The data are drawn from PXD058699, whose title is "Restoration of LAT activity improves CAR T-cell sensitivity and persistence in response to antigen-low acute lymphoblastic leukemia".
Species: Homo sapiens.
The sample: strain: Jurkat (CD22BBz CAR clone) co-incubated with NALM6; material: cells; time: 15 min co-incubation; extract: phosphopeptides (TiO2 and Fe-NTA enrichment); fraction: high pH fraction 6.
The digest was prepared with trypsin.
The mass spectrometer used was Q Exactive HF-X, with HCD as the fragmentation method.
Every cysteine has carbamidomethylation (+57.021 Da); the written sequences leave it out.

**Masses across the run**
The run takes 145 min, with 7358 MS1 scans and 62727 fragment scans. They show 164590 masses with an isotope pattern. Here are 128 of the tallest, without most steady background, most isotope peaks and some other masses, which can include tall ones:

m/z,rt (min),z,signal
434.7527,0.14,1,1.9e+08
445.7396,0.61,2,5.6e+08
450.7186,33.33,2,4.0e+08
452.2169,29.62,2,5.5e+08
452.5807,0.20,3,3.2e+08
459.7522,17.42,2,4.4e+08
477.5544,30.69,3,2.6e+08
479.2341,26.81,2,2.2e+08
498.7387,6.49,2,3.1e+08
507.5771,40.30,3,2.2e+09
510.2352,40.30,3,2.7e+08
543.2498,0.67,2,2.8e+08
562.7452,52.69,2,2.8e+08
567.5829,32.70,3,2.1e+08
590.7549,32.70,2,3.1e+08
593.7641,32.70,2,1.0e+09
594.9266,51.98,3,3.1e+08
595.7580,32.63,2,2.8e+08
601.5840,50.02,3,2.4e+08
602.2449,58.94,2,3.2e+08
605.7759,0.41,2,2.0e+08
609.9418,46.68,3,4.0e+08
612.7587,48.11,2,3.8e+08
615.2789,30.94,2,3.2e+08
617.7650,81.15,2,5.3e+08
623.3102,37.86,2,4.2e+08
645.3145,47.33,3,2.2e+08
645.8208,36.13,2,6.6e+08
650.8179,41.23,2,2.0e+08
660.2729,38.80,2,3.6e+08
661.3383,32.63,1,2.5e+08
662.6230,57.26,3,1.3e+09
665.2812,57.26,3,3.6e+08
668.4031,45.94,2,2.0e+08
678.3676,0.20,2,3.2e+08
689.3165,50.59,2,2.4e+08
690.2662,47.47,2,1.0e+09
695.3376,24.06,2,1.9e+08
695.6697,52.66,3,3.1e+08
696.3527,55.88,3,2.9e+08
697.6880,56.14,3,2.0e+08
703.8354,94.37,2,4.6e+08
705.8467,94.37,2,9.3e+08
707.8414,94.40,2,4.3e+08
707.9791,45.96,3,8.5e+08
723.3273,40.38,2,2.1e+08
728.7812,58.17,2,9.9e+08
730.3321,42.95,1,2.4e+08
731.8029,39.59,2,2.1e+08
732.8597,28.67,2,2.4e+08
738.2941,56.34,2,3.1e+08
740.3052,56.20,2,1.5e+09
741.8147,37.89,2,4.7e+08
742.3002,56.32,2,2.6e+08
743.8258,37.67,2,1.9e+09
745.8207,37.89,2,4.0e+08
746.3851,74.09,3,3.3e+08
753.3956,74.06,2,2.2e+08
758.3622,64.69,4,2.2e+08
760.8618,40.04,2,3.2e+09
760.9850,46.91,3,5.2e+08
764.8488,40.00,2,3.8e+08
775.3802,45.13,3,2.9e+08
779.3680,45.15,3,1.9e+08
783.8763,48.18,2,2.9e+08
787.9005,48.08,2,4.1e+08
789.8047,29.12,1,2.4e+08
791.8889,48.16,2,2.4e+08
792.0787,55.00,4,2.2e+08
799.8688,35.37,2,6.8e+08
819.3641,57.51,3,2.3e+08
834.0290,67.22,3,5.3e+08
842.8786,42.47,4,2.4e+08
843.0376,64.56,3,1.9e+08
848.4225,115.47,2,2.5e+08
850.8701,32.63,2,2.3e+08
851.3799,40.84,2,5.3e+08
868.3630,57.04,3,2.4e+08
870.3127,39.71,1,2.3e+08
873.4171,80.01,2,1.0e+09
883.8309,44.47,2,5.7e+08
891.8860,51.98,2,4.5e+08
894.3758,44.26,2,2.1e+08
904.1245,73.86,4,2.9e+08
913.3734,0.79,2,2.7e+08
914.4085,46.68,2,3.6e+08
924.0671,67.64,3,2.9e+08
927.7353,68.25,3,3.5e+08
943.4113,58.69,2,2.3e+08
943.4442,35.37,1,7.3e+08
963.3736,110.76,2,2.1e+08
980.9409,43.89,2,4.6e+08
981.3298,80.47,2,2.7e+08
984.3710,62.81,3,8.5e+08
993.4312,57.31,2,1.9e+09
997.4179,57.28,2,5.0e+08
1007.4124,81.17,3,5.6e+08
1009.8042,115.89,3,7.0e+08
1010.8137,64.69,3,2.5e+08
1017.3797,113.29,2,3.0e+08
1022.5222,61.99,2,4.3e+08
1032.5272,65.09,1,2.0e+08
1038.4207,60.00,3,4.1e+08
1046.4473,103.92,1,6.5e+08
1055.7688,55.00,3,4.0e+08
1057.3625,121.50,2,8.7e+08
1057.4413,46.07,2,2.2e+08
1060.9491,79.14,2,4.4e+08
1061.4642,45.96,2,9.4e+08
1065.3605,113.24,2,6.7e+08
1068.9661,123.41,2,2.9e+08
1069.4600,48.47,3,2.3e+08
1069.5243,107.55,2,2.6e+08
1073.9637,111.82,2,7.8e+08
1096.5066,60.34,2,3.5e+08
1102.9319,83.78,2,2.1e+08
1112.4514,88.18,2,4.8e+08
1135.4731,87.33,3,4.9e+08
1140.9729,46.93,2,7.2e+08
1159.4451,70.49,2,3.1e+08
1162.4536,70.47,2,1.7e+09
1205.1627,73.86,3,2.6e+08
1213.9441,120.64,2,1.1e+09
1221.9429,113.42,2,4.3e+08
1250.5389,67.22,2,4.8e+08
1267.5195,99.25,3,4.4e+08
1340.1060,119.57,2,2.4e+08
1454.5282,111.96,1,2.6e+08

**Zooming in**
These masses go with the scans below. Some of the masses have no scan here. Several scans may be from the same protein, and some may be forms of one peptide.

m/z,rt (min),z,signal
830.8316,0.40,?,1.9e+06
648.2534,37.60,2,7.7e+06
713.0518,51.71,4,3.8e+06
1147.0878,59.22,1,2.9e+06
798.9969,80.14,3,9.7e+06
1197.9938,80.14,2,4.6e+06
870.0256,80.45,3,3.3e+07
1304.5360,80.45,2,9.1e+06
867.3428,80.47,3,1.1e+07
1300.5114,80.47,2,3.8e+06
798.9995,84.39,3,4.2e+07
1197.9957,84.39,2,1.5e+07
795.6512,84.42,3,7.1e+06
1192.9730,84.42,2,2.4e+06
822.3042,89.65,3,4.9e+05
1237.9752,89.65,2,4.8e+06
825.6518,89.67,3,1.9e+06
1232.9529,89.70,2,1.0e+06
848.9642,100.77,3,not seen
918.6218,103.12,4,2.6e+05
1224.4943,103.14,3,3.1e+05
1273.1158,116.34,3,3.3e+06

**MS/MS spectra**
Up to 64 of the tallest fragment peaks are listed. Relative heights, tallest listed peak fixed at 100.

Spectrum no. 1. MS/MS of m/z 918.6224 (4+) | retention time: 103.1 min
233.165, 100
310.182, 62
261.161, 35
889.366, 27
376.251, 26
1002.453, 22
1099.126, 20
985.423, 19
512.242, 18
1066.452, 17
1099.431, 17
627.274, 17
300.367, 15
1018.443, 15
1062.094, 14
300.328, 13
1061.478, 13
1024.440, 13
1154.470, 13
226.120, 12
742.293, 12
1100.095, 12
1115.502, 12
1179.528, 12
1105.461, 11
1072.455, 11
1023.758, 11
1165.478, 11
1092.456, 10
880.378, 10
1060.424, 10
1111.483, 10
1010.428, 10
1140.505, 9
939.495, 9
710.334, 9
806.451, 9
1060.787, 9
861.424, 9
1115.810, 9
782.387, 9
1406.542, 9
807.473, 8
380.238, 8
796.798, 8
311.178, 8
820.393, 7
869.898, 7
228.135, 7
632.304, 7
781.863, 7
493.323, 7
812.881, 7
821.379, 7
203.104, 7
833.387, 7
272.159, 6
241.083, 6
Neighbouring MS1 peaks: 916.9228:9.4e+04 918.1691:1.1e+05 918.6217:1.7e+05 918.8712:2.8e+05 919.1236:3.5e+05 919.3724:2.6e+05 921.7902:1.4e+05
Assignments: 233.165 is a2; 261.161 is b2; 310.182 is y2; 512.242 is y4; 627.274 is y5; 632.304 is y10²⁺; 710.334 is y12-H3PO4²⁺; 742.293 is y6; 889.366 is y7; 985.423 is y8-NH3; 1002.453 is y8; 1072.455 is b18-H3PO4²⁺; 1092.456 is y18-H3PO4²⁺; 1179.528 is b10-H3PO4
Putative IDs:
  LFEDDDS(ph)NEK(+4)LFDEEEDSS(ph)EK(+4)LFDDSDER(+6), probability 50%
  LFEDDDS(ph)NEK(+4)LFDEEEDS(ph)SEK(+4)LFDDSDER(+6), probability 40%
Protein: 17S U2 SnRNP complex component HTATSF1 (HTATSF1, O43719)

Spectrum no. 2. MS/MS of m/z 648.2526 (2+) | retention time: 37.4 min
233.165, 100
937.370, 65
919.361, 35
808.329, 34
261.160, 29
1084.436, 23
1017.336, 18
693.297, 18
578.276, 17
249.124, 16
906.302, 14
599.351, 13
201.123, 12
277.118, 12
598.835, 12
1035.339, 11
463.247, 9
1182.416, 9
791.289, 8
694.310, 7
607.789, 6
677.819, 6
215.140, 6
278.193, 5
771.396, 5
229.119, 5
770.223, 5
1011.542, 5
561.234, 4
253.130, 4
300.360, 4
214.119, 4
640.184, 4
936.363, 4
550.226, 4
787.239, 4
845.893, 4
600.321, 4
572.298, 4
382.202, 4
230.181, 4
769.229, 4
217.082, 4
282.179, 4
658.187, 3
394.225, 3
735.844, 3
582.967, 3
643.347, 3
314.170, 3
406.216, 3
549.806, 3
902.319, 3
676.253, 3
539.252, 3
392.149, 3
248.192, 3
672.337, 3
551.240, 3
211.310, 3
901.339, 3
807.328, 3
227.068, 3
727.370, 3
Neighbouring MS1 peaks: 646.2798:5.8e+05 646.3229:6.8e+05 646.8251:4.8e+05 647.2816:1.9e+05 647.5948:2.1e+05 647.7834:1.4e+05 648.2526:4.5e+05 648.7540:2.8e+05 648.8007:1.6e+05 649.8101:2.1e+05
Assignments: 233.165 is a2; 249.124 is internal FE-CO; 261.160 is b2; 277.118 is internal FE; 392.149 is internal FED; 394.225 is y3; 463.247 is y4-H3PO4; 578.276 is y5-H3PO4; 676.253 is y5; 693.297 is y6-H3PO4; 791.289 is y6; 808.329 is y7-H3PO4; 906.302 is y7; 937.370 is y8-H3PO4; 1017.336 is y8-H2O; 1035.339 is y8; 1084.436 is y9-H3PO4; 1182.416 is y9
Putative IDs:
  LFEDDDS(ph)NEK(+4), probability 99%
Protein: 17S U2 SnRNP complex component HTATSF1 (HTATSF1, O43719)

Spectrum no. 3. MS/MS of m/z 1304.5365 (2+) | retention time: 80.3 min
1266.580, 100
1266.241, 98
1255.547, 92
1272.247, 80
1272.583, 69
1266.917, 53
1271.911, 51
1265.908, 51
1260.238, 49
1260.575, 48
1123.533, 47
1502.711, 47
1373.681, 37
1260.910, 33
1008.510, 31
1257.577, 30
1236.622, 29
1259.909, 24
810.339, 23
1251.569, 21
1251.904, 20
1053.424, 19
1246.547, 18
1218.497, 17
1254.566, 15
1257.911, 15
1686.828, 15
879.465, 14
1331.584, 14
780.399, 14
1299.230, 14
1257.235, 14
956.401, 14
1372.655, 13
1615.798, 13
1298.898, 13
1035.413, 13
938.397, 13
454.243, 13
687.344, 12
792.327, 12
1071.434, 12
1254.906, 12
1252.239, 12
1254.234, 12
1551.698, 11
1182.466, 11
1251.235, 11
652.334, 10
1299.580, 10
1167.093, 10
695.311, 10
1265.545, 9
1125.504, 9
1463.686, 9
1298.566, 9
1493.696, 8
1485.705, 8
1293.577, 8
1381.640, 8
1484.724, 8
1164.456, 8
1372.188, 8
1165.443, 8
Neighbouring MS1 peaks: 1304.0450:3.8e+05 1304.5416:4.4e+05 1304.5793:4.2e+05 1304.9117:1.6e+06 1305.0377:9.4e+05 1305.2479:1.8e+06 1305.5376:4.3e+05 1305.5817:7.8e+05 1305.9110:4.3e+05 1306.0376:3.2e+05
Assignments: 454.243 is y4; 810.339 is y7-NH3; 938.397 is y8-H2O; 956.401 is y8; 1053.424 is y9-H2O; 1071.434 is y9; 1165.443 is y19-H2O²⁺; 1218.497 is y10; 1255.547 is parent-H3PO4²⁺; 1331.584 is y11; 1463.686 is y12
Putative IDs:
  LFEDDDS(ph)NEK(+4)LFDEEEDSSEK(+4), probability 90%
Protein: 17S U2 SnRNP complex component HTATSF1 (HTATSF1, O43719)

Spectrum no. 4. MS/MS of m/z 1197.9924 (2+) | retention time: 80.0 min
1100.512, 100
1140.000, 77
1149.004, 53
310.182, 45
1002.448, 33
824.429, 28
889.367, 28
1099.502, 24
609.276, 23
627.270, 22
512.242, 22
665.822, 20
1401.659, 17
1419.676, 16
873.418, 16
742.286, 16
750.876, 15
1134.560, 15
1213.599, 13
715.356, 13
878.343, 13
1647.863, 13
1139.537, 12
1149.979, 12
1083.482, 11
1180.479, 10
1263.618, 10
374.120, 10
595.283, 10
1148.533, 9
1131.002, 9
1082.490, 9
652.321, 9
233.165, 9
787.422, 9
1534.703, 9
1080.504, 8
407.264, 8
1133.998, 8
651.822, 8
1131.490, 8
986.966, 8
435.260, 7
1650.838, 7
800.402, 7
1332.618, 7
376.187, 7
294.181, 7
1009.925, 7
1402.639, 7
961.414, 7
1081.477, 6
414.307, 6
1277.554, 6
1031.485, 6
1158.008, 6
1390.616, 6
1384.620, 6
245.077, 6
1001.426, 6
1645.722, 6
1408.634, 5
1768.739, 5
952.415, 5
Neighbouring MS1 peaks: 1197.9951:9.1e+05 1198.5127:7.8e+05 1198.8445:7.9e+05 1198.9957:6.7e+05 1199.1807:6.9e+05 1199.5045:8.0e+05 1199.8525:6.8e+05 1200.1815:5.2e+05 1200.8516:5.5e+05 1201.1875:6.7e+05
Assignments: 233.165 is a2; 310.182 is y2; 374.120 is internal DEE; 376.187 is b3; 512.242 is y4; 627.270 is y5; 878.343 is b7; 889.367 is y7; 961.414 is y16-H3PO4²⁺; 1002.448 is y8; 1134.560 is y9; 1149.004 is parent-H3PO4²⁺; 1263.618 is y10; 1332.618 is y11-H3PO4; 1408.634 is b12-H3PO4; 1419.676 is y12-H3PO4; 1534.703 is y13-H3PO4; 1768.739 is b14
Putative IDs:
  LFDEEEDSS(ph)EK(+4)LFDDSDER(+6), probability 75%
  LFDEEEDS(ph)SEK(+4)LFDDSDER(+6), probability 25%
Protein: 17S U2 SnRNP complex component HTATSF1 (HTATSF1, O43719)

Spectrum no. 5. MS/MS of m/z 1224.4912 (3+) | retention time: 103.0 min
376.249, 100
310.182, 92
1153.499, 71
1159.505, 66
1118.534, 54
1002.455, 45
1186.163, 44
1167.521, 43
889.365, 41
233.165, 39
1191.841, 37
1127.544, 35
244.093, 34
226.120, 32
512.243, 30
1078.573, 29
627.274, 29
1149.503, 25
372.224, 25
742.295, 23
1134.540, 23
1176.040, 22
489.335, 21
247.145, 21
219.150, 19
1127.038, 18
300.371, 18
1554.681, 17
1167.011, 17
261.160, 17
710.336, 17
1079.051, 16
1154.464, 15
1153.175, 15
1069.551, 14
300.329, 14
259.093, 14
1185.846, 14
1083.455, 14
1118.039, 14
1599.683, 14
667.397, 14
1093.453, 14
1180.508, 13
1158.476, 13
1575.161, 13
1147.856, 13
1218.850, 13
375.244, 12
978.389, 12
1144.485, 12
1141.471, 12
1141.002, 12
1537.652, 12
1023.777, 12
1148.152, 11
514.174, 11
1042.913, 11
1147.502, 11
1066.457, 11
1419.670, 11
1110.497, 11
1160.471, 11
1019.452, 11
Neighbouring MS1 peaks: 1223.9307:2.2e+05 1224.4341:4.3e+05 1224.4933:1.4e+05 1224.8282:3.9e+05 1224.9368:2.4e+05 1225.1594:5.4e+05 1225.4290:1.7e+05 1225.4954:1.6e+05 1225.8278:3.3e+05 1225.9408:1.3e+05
Assignments: 233.165 is a2; 261.160 is b2; 310.182 is y2; 512.243 is y4; 627.274 is y5; 710.336 is y12-H3PO4²⁺; 742.295 is y6; 889.365 is y7; 1002.455 is y8; 1141.471 is y18²⁺; 1191.841 is parent-H3PO4³⁺; 1419.670 is y12-H3PO4; 1537.652 is b12; 1554.681 is b13-H3PO4; 1575.161 is b26-H3PO4²⁺
Putative IDs:
  LFEDDDS(ph)NEK(+4)LFDEEEDS(ph)SEK(+4)LFDDSDER(+6), probability 45%
  LFEDDDS(ph)NEK(+4)LFDEEEDSS(ph)EK(+4)LFDDSDER(+6), probability 45%
Protein: 17S U2 SnRNP complex component HTATSF1 (HTATSF1, O43719)

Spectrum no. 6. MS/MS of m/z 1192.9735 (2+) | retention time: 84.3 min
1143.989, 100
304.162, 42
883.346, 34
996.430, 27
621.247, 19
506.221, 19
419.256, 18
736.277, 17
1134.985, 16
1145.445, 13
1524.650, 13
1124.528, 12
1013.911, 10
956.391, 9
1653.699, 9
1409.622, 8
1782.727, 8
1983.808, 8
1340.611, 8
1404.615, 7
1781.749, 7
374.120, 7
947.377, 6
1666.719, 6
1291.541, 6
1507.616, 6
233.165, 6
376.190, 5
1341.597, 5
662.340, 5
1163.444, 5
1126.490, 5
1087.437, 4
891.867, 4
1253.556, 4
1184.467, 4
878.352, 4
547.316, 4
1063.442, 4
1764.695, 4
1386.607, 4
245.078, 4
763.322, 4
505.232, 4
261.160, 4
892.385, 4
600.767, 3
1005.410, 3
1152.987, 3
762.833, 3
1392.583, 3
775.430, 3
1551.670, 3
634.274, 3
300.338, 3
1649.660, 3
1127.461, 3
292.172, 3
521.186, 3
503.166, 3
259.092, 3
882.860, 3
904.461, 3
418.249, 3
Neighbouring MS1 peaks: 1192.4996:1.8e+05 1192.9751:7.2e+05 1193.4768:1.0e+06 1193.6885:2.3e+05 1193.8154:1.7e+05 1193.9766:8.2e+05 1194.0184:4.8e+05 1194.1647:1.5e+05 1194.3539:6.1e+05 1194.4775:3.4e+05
Assignments: 233.165 is a2; 245.078 is internal DE; 259.092 is internal EE; 261.160 is b2; 304.162 is y2; 374.120 is internal DEE; 376.190 is b3; 503.166 is internal DEEE; 505.232 is b4; 506.221 is y4; 521.186 is internal FDEE; 621.247 is y5; 634.274 is b5; 736.277 is y6; 762.833 is y13-H3PO4²⁺; 763.322 is b6; 878.352 is b7; 882.860 is b14²⁺; 883.346 is y7; 891.867 is y15-H3PO4²⁺; 947.377 is b8-H3PO4; 956.391 is y16-H3PO4²⁺; 996.430 is y8; 1013.911 is y17-H3PO4²⁺; 1087.437 is y18-H3PO4²⁺; 1124.528 is y9; 1143.989 is parent-H3PO4²⁺; 1163.444 is b10-H3PO4; 1184.467 is parent-NH3²⁺; 1253.556 is y10; 1291.541 is b11-H3PO4; 1340.611 is y11; 1404.615 is b12-H3PO4; 1409.622 is y12-H3PO4; 1507.616 is y12; 1524.650 is y13-H3PO4; 1551.670 is b13-H3PO4; 1649.660 is b13; 1653.699 is y14-H3PO4; 1666.719 is b14-H3PO4; 1764.695 is b14; 1781.749 is b15-H3PO4; 1782.727 is y15-H3PO4; 1983.808 is b17-H3PO4
Putative IDs:
  LFDEEEDS(ph)SEKLFDDSDER, probability 95%
Protein: 17S U2 SnRNP complex component HTATSF1 (HTATSF1, O43719)

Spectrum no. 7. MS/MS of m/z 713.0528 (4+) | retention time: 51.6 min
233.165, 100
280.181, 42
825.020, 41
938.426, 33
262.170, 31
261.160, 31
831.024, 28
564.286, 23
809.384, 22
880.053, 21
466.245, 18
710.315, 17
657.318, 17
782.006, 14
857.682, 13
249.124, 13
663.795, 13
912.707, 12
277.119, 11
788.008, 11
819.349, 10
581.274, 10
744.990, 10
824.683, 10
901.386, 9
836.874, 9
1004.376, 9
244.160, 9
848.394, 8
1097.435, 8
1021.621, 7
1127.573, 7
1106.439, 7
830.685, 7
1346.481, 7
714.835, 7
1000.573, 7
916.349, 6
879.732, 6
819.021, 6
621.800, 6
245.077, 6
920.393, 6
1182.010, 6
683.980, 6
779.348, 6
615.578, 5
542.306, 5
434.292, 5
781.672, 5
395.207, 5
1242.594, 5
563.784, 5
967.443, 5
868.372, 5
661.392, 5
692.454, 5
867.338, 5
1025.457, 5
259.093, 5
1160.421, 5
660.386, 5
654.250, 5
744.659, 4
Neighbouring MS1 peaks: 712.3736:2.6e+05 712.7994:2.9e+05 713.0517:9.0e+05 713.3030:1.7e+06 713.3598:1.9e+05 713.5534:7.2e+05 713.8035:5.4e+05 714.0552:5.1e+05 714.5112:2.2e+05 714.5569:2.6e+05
Assignments: 233.165 is a2; 245.077 is internal ED; 249.124 is internal FE-CO; 259.093 is internal EE; 261.160 is b2; 262.170 is y2-H2O; 277.119 is internal FE; 280.181 is y2; 395.207 is y3; 466.245 is y4; 564.286 is y10²⁺; 581.274 is y5; 621.800 is y11²⁺; 657.318 is y12²⁺; 710.315 is y6; 714.835 is y13²⁺; 779.348 is y14²⁺; 809.384 is y7; 836.874 is y15²⁺; 901.386 is y16²⁺; 912.707 is y23³⁺; 938.426 is y8; 967.443 is y17²⁺; 1127.573 is y10; 1160.421 is b9-NH3; 1242.594 is y11
Putative IDs:
  LFEES(ph)DDK(+4)EDEDADGK(+4)EVEDADEK(+4), probability 99%
Protein: 17S U2 SnRNP complex component HTATSF1 (HTATSF1, O43719)

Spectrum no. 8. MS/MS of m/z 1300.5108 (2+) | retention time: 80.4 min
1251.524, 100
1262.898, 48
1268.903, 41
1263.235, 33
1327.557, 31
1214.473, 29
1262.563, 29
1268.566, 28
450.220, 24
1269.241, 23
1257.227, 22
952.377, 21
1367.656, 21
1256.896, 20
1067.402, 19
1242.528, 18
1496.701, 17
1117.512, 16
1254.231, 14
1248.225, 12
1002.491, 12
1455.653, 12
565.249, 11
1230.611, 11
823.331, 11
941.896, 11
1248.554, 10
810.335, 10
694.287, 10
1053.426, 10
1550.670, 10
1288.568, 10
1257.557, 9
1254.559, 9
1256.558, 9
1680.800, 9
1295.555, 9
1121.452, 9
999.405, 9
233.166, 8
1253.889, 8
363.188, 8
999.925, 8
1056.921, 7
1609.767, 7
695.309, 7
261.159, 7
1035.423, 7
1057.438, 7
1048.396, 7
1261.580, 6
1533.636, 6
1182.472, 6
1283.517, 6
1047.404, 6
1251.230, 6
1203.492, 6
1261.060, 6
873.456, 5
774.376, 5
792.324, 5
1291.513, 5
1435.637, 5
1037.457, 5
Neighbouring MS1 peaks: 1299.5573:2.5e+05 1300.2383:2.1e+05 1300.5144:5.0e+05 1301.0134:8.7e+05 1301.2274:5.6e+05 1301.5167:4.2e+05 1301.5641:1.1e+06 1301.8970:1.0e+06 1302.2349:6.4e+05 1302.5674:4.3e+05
Assignments: 233.166 is a2; 261.159 is b2; 363.188 is y3; 450.220 is y4; 565.249 is y5; 694.287 is y6; 823.331 is y7; 941.896 is y16-H3PO4²⁺; 952.377 is y8; 999.405 is y17-H3PO4²⁺; 1047.404 is b9-H3PO4; 1048.396 is y17²⁺; 1056.921 is y18-H3PO4²⁺; 1067.402 is y9; 1121.452 is y19-H3PO4²⁺; 1214.473 is y10; 1251.524 is parent-H3PO4²⁺; 1288.568 is b11-H3PO4; 1291.513 is parent-H2O²⁺; 1327.557 is y11; 1435.637 is b12-H3PO4; 1455.653 is y12; 1550.670 is b13-H3PO4
Putative IDs:
  LFEDDDS(ph)NEKLFDEEEDSSEK, probability 99%
Protein: 17S U2 SnRNP complex component HTATSF1 (HTATSF1, O43719)

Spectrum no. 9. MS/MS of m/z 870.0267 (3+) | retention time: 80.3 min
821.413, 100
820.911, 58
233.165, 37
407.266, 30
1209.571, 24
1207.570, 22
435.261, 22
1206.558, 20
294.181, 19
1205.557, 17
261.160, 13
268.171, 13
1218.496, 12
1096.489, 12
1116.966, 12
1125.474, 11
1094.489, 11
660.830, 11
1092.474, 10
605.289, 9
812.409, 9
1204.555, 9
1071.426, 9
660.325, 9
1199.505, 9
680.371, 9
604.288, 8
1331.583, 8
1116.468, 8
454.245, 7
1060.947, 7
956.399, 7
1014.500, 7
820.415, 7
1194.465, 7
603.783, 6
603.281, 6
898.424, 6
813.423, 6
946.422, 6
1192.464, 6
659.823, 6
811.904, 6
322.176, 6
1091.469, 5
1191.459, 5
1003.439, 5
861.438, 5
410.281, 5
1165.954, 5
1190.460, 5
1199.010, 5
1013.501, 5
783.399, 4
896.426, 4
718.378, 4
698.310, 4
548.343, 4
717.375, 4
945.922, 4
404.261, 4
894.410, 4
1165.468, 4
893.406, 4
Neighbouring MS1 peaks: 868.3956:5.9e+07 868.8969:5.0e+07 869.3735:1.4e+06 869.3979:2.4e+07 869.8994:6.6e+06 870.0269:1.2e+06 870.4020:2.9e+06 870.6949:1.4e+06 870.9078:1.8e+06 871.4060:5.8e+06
Same neutral mass as scan 3, at another charge and at about the same time. The peaks in common include that scan's y4, y8, y9, y10 and y11.
Assignments: 233.165 is a2; 261.160 is b2; 454.245 is y4; 698.310 is y6; 945.922 is y16-H3PO4²⁺; 946.422 is y16-H3PO4²⁺ iso1; 956.399 is y8; 1003.439 is y17-H3PO4²⁺; 1060.947 is y18-H3PO4²⁺; 1071.426 is y9; 1125.474 is y19-H3PO4²⁺; 1165.954 is y19-NH3²⁺; 1199.010 is y20-H3PO4²⁺; 1199.505 is y20-H3PO4²⁺ iso1; 1218.496 is y10; 1331.583 is y11
Putative IDs:
  LFEDDDS(ph)NEK(+4)LFDEEEDSSEK(+4), probability 99%
Protein: 17S U2 SnRNP complex component HTATSF1 (HTATSF1, O43719)

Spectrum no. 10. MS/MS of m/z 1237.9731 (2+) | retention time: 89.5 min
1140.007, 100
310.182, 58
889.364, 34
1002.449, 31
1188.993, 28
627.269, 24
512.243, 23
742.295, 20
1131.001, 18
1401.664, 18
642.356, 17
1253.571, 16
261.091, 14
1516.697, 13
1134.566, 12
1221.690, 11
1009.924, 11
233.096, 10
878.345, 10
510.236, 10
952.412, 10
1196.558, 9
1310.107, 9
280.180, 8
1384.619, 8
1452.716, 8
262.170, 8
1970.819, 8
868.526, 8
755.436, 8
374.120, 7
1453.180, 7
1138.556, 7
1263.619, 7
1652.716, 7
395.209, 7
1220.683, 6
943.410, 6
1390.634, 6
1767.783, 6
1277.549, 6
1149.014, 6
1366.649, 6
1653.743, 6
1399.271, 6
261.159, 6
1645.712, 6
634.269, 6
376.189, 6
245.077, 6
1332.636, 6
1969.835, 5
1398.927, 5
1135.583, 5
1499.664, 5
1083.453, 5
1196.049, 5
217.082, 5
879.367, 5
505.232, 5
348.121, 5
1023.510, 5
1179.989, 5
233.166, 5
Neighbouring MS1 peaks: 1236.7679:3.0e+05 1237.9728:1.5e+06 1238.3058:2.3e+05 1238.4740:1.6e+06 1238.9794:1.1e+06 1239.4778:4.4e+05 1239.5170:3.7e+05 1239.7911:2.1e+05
Compared with scan 6, the neutral mass is about 90.00 Da heavier. Recurring here: scan 6's b2, b3, b4, b5 and b7.
Assignments: 233.166 is a2; 261.159 is b2; 310.182 is y2; 374.120 is internal DEE; 376.189 is b3; 505.232 is b4; 512.243 is y4; 627.269 is y5; 634.269 is b5; 742.295 is y6; 878.345 is b7; 889.364 is y7; 1002.449 is y8; 1134.566 is y9; 1188.993 is parent-H3PO4²⁺; 1263.619 is y10; 1332.636 is y11-H3PO4
Putative IDs:
  LFDEEEDS(ph)S(ph)EK(+4)LFDDSDER(+6), probability 99%
Protein: 17S U2 SnRNP complex component HTATSF1 (HTATSF1, O43719)

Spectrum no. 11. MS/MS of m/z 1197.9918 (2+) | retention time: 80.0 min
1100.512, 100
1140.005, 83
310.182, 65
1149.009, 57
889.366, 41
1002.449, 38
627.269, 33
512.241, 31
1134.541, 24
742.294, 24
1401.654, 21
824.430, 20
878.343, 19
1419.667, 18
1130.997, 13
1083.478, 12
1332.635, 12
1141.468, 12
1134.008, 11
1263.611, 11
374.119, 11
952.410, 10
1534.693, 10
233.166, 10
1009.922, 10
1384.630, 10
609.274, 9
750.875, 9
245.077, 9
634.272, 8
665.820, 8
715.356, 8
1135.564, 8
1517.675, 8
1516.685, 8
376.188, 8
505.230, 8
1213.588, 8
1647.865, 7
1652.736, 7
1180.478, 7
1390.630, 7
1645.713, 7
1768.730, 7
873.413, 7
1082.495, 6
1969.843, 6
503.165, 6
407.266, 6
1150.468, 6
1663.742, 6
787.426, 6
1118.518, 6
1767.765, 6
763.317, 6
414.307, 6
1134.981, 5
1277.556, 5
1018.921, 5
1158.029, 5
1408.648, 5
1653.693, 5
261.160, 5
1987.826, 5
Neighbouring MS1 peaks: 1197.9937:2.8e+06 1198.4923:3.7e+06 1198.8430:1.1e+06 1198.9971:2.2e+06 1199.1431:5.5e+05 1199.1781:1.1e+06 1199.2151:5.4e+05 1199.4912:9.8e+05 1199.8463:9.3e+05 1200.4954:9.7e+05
Compared with scan 10, this peptide measures about 79.96 Da lighter. Shared peaks include that scan's b7, y2, y4, y5, y6, y7, y8 and y10.
Assignments: 233.166 is a2; 245.077 is internal DE; 261.160 is b2; 310.182 is y2; 374.119 is internal DEE; 376.188 is b3; 503.165 is internal DEEE; 505.230 is b4; 512.241 is y4; 627.269 is y5; 634.272 is b5; 742.294 is y6; 763.317 is b6; 878.343 is b7; 889.366 is y7; 1002.449 is y8; 1018.921 is y17-H3PO4²⁺; 1149.009 is parent-H3PO4²⁺; 1263.611 is y10; 1332.635 is y11-H3PO4; 1408.648 is b12-H3PO4; 1419.667 is y12-H3PO4; 1534.693 is y13-H3PO4; 1653.693 is b13; 1663.742 is y14-H3PO4; 1768.730 is b14; 1987.826 is b17-H3PO4
Putative IDs:
  LFDEEEDSS(ph)EK(+4)LFDDSDER(+6), probability 80%
  LFDEEEDS(ph)SEK(+4)LFDDSDER(+6), probability 15%
Protein: 17S U2 SnRNP complex component HTATSF1 (HTATSF1, O43719)

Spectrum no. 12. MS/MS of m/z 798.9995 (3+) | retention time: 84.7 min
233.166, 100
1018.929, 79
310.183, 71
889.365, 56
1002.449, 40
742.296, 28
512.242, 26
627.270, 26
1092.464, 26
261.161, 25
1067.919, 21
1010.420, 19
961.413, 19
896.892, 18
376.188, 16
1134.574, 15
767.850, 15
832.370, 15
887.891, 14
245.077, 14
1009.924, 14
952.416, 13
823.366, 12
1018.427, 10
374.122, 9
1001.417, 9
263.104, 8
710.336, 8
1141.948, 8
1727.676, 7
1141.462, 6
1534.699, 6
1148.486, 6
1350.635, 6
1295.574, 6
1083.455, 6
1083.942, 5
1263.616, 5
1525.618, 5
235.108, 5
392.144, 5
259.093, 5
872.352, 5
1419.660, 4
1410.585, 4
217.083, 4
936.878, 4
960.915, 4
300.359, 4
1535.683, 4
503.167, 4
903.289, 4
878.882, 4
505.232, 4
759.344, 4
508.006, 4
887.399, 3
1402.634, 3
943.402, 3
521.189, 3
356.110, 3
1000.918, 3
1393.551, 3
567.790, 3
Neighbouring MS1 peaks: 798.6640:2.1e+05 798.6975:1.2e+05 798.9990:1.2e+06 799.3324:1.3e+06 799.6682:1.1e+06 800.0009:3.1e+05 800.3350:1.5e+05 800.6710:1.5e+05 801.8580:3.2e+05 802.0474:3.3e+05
Against scan 10, the neutral mass is about 79.95 Da lighter. Shared peaks include scan 10's y2, y4, y5, y6, y7, y8, y9 and y10.
Assignments: 217.083 is internal SE; 233.166 is a2; 235.108 is internal FD-CO; 245.077 is internal DE; 259.093 is internal EE; 261.161 is b2; 263.104 is internal FD; 310.183 is y2; 356.110 is internal DEE-H2O; 374.122 is internal DEE; 376.188 is b3; 392.144 is internal FDE; 503.167 is internal DEEE; 505.232 is b4; 512.242 is y4; 521.189 is internal FDEE; 567.790 is y9²⁺; 627.270 is y5; 710.336 is y12-H3PO4²⁺; 742.296 is y6; 767.850 is y13-H3PO4²⁺; 832.370 is y14-H3PO4²⁺; 889.365 is y7; 896.892 is y15-H3PO4²⁺; 936.878 is y15-H2O²⁺; 961.413 is y16-H3PO4²⁺; 1002.449 is y8; 1018.929 is y17-H3PO4²⁺; 1067.919 is y17²⁺; 1092.464 is y18-H3PO4²⁺; 1134.574 is y9; 1141.462 is y18²⁺; 1263.616 is y10; 1295.574 is b11-H3PO4; 1350.635 is y11; 1393.551 is b11; 1419.660 is y12-H3PO4; 1534.699 is y13-H3PO4
Putative IDs:
  LFDEEEDS(ph)SEK(+4)LFDDSDER(+6), probability 85%
  LFDEEEDSS(ph)EK(+4)LFDDSDER(+6), probability 10%
Protein: 17S U2 SnRNP complex component HTATSF1 (HTATSF1, O43719)

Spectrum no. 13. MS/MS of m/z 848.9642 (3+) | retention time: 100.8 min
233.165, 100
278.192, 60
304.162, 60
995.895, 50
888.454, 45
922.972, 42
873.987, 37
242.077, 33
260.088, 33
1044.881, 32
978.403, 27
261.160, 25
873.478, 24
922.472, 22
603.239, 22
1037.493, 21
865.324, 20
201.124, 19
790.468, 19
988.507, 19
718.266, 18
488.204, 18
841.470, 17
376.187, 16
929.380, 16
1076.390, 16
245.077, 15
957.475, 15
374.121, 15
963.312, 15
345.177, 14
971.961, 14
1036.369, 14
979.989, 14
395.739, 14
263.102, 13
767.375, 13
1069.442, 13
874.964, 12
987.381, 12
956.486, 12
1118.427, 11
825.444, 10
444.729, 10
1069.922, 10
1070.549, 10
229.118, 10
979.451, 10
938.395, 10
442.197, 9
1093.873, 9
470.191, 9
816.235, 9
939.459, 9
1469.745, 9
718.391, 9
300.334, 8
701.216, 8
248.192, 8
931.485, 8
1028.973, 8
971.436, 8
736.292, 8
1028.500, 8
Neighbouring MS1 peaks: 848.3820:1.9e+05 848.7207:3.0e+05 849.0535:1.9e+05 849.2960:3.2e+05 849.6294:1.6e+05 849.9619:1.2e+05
Compared with scan 6, the neutral mass is about 159.94 Da heavier. Shared peaks include scan 6's b2, b3 and y2.
Assignments: 233.165 is a2; 261.160 is b2; 304.162 is y2; 374.121 is internal DEE; 376.187 is b3; 488.204 is y4-H3PO4; 603.239 is y5-H3PO4; 701.216 is y5; 718.266 is y6-H3PO4; 816.235 is y6; 865.324 is b13²⁺; 963.312 is y7; 1036.369 is y16-H3PO4²⁺; 1076.390 is y8; 1093.873 is y17-H3PO4²⁺
Putative IDs:
  LFDEEEDS(ph)S(ph)EKLFDDS(ph)DER, probability 80%
  none of these, probability 20%
Protein: 17S U2 SnRNP complex component HTATSF1 (HTATSF1, O43719), if the peptide is right

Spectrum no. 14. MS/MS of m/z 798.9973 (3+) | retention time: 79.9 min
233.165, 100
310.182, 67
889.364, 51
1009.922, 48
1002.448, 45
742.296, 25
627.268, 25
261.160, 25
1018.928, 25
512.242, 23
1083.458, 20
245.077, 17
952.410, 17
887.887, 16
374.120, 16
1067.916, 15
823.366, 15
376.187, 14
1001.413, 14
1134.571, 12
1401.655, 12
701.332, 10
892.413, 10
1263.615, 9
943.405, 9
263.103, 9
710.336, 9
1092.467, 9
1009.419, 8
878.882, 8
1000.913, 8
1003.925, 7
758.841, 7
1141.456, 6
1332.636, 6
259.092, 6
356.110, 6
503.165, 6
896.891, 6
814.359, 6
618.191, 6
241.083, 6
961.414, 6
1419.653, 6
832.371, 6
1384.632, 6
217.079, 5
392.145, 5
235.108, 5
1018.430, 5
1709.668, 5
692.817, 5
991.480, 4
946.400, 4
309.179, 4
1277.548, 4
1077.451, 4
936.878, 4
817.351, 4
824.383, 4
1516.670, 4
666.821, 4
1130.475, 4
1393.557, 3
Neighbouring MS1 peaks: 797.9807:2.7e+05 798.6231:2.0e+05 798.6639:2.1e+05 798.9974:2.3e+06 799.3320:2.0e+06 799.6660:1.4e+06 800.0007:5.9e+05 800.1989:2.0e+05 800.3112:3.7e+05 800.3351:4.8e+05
The same precursor as scan 12, but 5 min earlier. A modification may sit on another residue here, which would move the fragments between the two sites. The peaks in common include scan 12's y5, y6, y7, y8, y9, y10, y17²⁺ and y18²⁺.
Assignments: 233.165 is a2; 235.108 is internal FD-CO; 241.083 is internal EE-H2O; 245.077 is internal DE; 259.092 is internal EE; 261.160 is b2; 263.103 is internal FD; 310.182 is y2; 356.110 is internal DEE-H2O; 374.120 is internal DEE; 376.187 is b3; 392.145 is internal FDE; 503.165 is internal DEEE; 512.242 is y4; 627.268 is y5; 666.821 is y11-H3PO4²⁺; 710.336 is y12-H3PO4²⁺; 742.296 is y6; 832.371 is y14-H3PO4²⁺; 889.364 is y7; 896.891 is y15-H3PO4²⁺; 936.878 is y15-H2O²⁺; 961.414 is y16-H3PO4²⁺; 1002.448 is y8; 1018.928 is y17-H3PO4²⁺; 1067.916 is y17²⁺; 1092.467 is y18-H3PO4²⁺; 1134.571 is y9; 1141.456 is y18²⁺; 1263.615 is y10; 1332.636 is y11-H3PO4; 1419.653 is y12-H3PO4
Putative IDs:
  LFDEEEDSS(ph)EK(+4)LFDDSDER(+6), probability 95%
Protein: 17S U2 SnRNP complex component HTATSF1 (HTATSF1, O43719)

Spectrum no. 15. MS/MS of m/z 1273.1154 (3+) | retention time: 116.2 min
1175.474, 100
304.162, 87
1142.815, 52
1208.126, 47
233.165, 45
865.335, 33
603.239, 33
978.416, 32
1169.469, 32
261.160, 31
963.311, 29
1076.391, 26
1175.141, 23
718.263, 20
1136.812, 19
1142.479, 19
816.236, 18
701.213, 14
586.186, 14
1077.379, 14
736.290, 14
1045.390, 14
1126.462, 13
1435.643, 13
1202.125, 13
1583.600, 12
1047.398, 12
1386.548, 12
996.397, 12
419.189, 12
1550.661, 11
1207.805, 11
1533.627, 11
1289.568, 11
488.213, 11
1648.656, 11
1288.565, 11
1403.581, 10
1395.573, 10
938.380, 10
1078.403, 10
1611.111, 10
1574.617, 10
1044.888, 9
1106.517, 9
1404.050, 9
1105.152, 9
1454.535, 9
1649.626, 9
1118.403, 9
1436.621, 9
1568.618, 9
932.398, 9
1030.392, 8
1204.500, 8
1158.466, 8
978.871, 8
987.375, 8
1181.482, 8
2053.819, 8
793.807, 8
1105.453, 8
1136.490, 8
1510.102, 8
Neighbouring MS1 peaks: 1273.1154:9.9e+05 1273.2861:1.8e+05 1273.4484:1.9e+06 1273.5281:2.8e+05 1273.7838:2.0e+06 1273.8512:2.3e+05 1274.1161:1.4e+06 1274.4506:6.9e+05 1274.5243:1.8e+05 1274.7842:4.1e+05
Assignments: 233.165 is a2; 261.160 is b2; 304.162 is y2; 419.189 is y3; 488.213 is y4-H3PO4; 586.186 is y4; 603.239 is y5-H3PO4; 701.213 is y5; 718.263 is y6-H3PO4; 816.236 is y6; 865.335 is y7-H3PO4; 963.311 is y7; 978.416 is y8-H3PO4; 1047.398 is b9-H3PO4; 1076.391 is y8; 1106.517 is y9-H3PO4; 1175.474 is b10-H3PO4; 1204.500 is y9; 1288.565 is b11-H3PO4; 1289.568 is b11-H3PO4 iso1; 1386.548 is b11; 1435.643 is b12-H3PO4; 1533.627 is b12; 1550.661 is b13-H3PO4; 1648.656 is b13
Putative IDs:
  LFEDDDS(ph)NEKLFDEEEDS(ph)S(ph)EKLFDDS(ph)DER, probability 85%
  none of these, probability 15%
Protein: 17S U2 SnRNP complex component HTATSF1 (HTATSF1, O43719)

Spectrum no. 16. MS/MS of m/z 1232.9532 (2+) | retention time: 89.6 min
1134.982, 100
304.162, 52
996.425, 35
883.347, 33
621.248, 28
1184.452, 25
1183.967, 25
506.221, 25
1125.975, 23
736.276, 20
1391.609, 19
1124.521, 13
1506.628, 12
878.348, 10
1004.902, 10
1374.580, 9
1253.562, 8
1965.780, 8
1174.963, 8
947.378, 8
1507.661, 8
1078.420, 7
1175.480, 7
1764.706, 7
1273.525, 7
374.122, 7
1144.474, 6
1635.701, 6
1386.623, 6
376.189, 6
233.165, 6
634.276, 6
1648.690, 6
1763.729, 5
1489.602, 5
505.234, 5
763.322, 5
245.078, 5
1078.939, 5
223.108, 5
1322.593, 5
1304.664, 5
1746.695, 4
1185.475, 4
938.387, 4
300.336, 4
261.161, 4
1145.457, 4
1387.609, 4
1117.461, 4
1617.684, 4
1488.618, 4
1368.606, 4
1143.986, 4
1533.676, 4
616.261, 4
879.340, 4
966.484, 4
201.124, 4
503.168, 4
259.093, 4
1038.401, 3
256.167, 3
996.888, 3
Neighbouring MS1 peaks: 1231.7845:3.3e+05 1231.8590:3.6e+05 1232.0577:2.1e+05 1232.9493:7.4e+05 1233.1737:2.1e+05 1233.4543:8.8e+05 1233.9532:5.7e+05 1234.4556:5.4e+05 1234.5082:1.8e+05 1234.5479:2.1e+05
Against scan 6, the neutral mass is about 79.96 Da heavier. Recurring here: scan 6's y2, y4, y5, y6, y7, y8, y9 and y10.
Assignments: 233.165 is a2; 245.078 is internal DE; 259.093 is internal EE; 261.161 is b2; 304.162 is y2; 374.122 is internal DEE; 376.189 is b3; 503.168 is internal DEEE; 505.234 is b4; 506.221 is y4; 616.261 is b5-H2O; 621.248 is y5; 634.276 is b5; 736.276 is y6; 763.322 is b6; 878.348 is b7; 883.347 is y7; 947.378 is b8-H3PO4; 996.425 is y8; 1124.521 is y9; 1183.967 is parent-H3PO4²⁺; 1253.562 is y10; 1322.593 is y11-H3PO4; 1489.602 is y12-H3PO4; 1746.695 is b14-H3PO4
Putative IDs:
  LFDEEEDS(ph)S(ph)EKLFDDSDER, probability 99%
Protein: 17S U2 SnRNP complex component HTATSF1 (HTATSF1, O43719)

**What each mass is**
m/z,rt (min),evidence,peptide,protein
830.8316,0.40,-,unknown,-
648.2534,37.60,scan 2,LFEDDDS(ph)NEK(+4),HTATSF1
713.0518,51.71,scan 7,LFEES(ph)DDK(+4)EDEDADGK(+4)EVEDADEK(+4),HTATSF1
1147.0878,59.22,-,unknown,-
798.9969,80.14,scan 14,LFDEEEDSS(ph)EK(+4)LFDDSDER(+6),HTATSF1
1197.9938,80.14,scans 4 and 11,LFDEEEDSS(ph)EK(+4)LFDDSDER(+6) (site uncertain),HTATSF1
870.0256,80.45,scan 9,LFEDDDS(ph)NEK(+4)LFDEEEDSSEK(+4),HTATSF1
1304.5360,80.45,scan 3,LFEDDDS(ph)NEK(+4)LFDEEEDSSEK(+4),HTATSF1
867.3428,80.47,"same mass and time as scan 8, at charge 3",LFEDDDS(ph)NEKLFDEEEDSSEK,HTATSF1
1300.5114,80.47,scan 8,LFEDDDS(ph)NEKLFDEEEDSSEK,HTATSF1
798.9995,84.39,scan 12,LFDEEEDS(ph)SEK(+4)LFDDSDER(+6) (site uncertain),HTATSF1
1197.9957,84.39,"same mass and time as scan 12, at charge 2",LFDEEEDS(ph)SEK(+4)LFDDSDER(+6) (site uncertain),HTATSF1
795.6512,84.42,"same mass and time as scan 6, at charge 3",LFDEEEDS(ph)SEKLFDDSDER,HTATSF1
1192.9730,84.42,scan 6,LFDEEEDS(ph)SEKLFDDSDER,HTATSF1
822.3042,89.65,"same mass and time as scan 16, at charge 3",LFDEEEDS(ph)S(ph)EKLFDDSDER,HTATSF1
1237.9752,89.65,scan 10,LFDEEEDS(ph)S(ph)EK(+4)LFDDSDER(+6),HTATSF1
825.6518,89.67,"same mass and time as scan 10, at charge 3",LFDEEEDS(ph)S(ph)EK(+4)LFDDSDER(+6),HTATSF1
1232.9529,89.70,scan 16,LFDEEEDS(ph)S(ph)EKLFDDSDER,HTATSF1
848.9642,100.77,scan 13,LFDEEEDS(ph)S(ph)EKLFDDS(ph)DER (uncertain),"HTATSF1, if the peptide is right"
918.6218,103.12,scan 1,LFEDDDS(ph)NEK(+4)LFDEEEDSS(ph)EK(+4)LFDDSDER(+6) (site uncertain),HTATSF1
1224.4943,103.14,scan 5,LFEDDDS(ph)NEK(+4)LFDEEEDS(ph)SEK(+4)LFDDSDER(+6) (site uncertain),HTATSF1
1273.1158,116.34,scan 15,LFEDDDS(ph)NEKLFDEEEDS(ph)S(ph)EKLFDDS(ph)DER,HTATSF1

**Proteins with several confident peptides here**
- Scans 1, 2, 3, 4, 5, 6, 7, 8, 9, 10, 11, 12, 14, 15 and 16: 5 peptides of 17S U2 SnRNP complex component HTATSF1 (HTATSF1, O43719). These scans cover residues 672-724 of its 755 residues. Scan 13 may belong here too.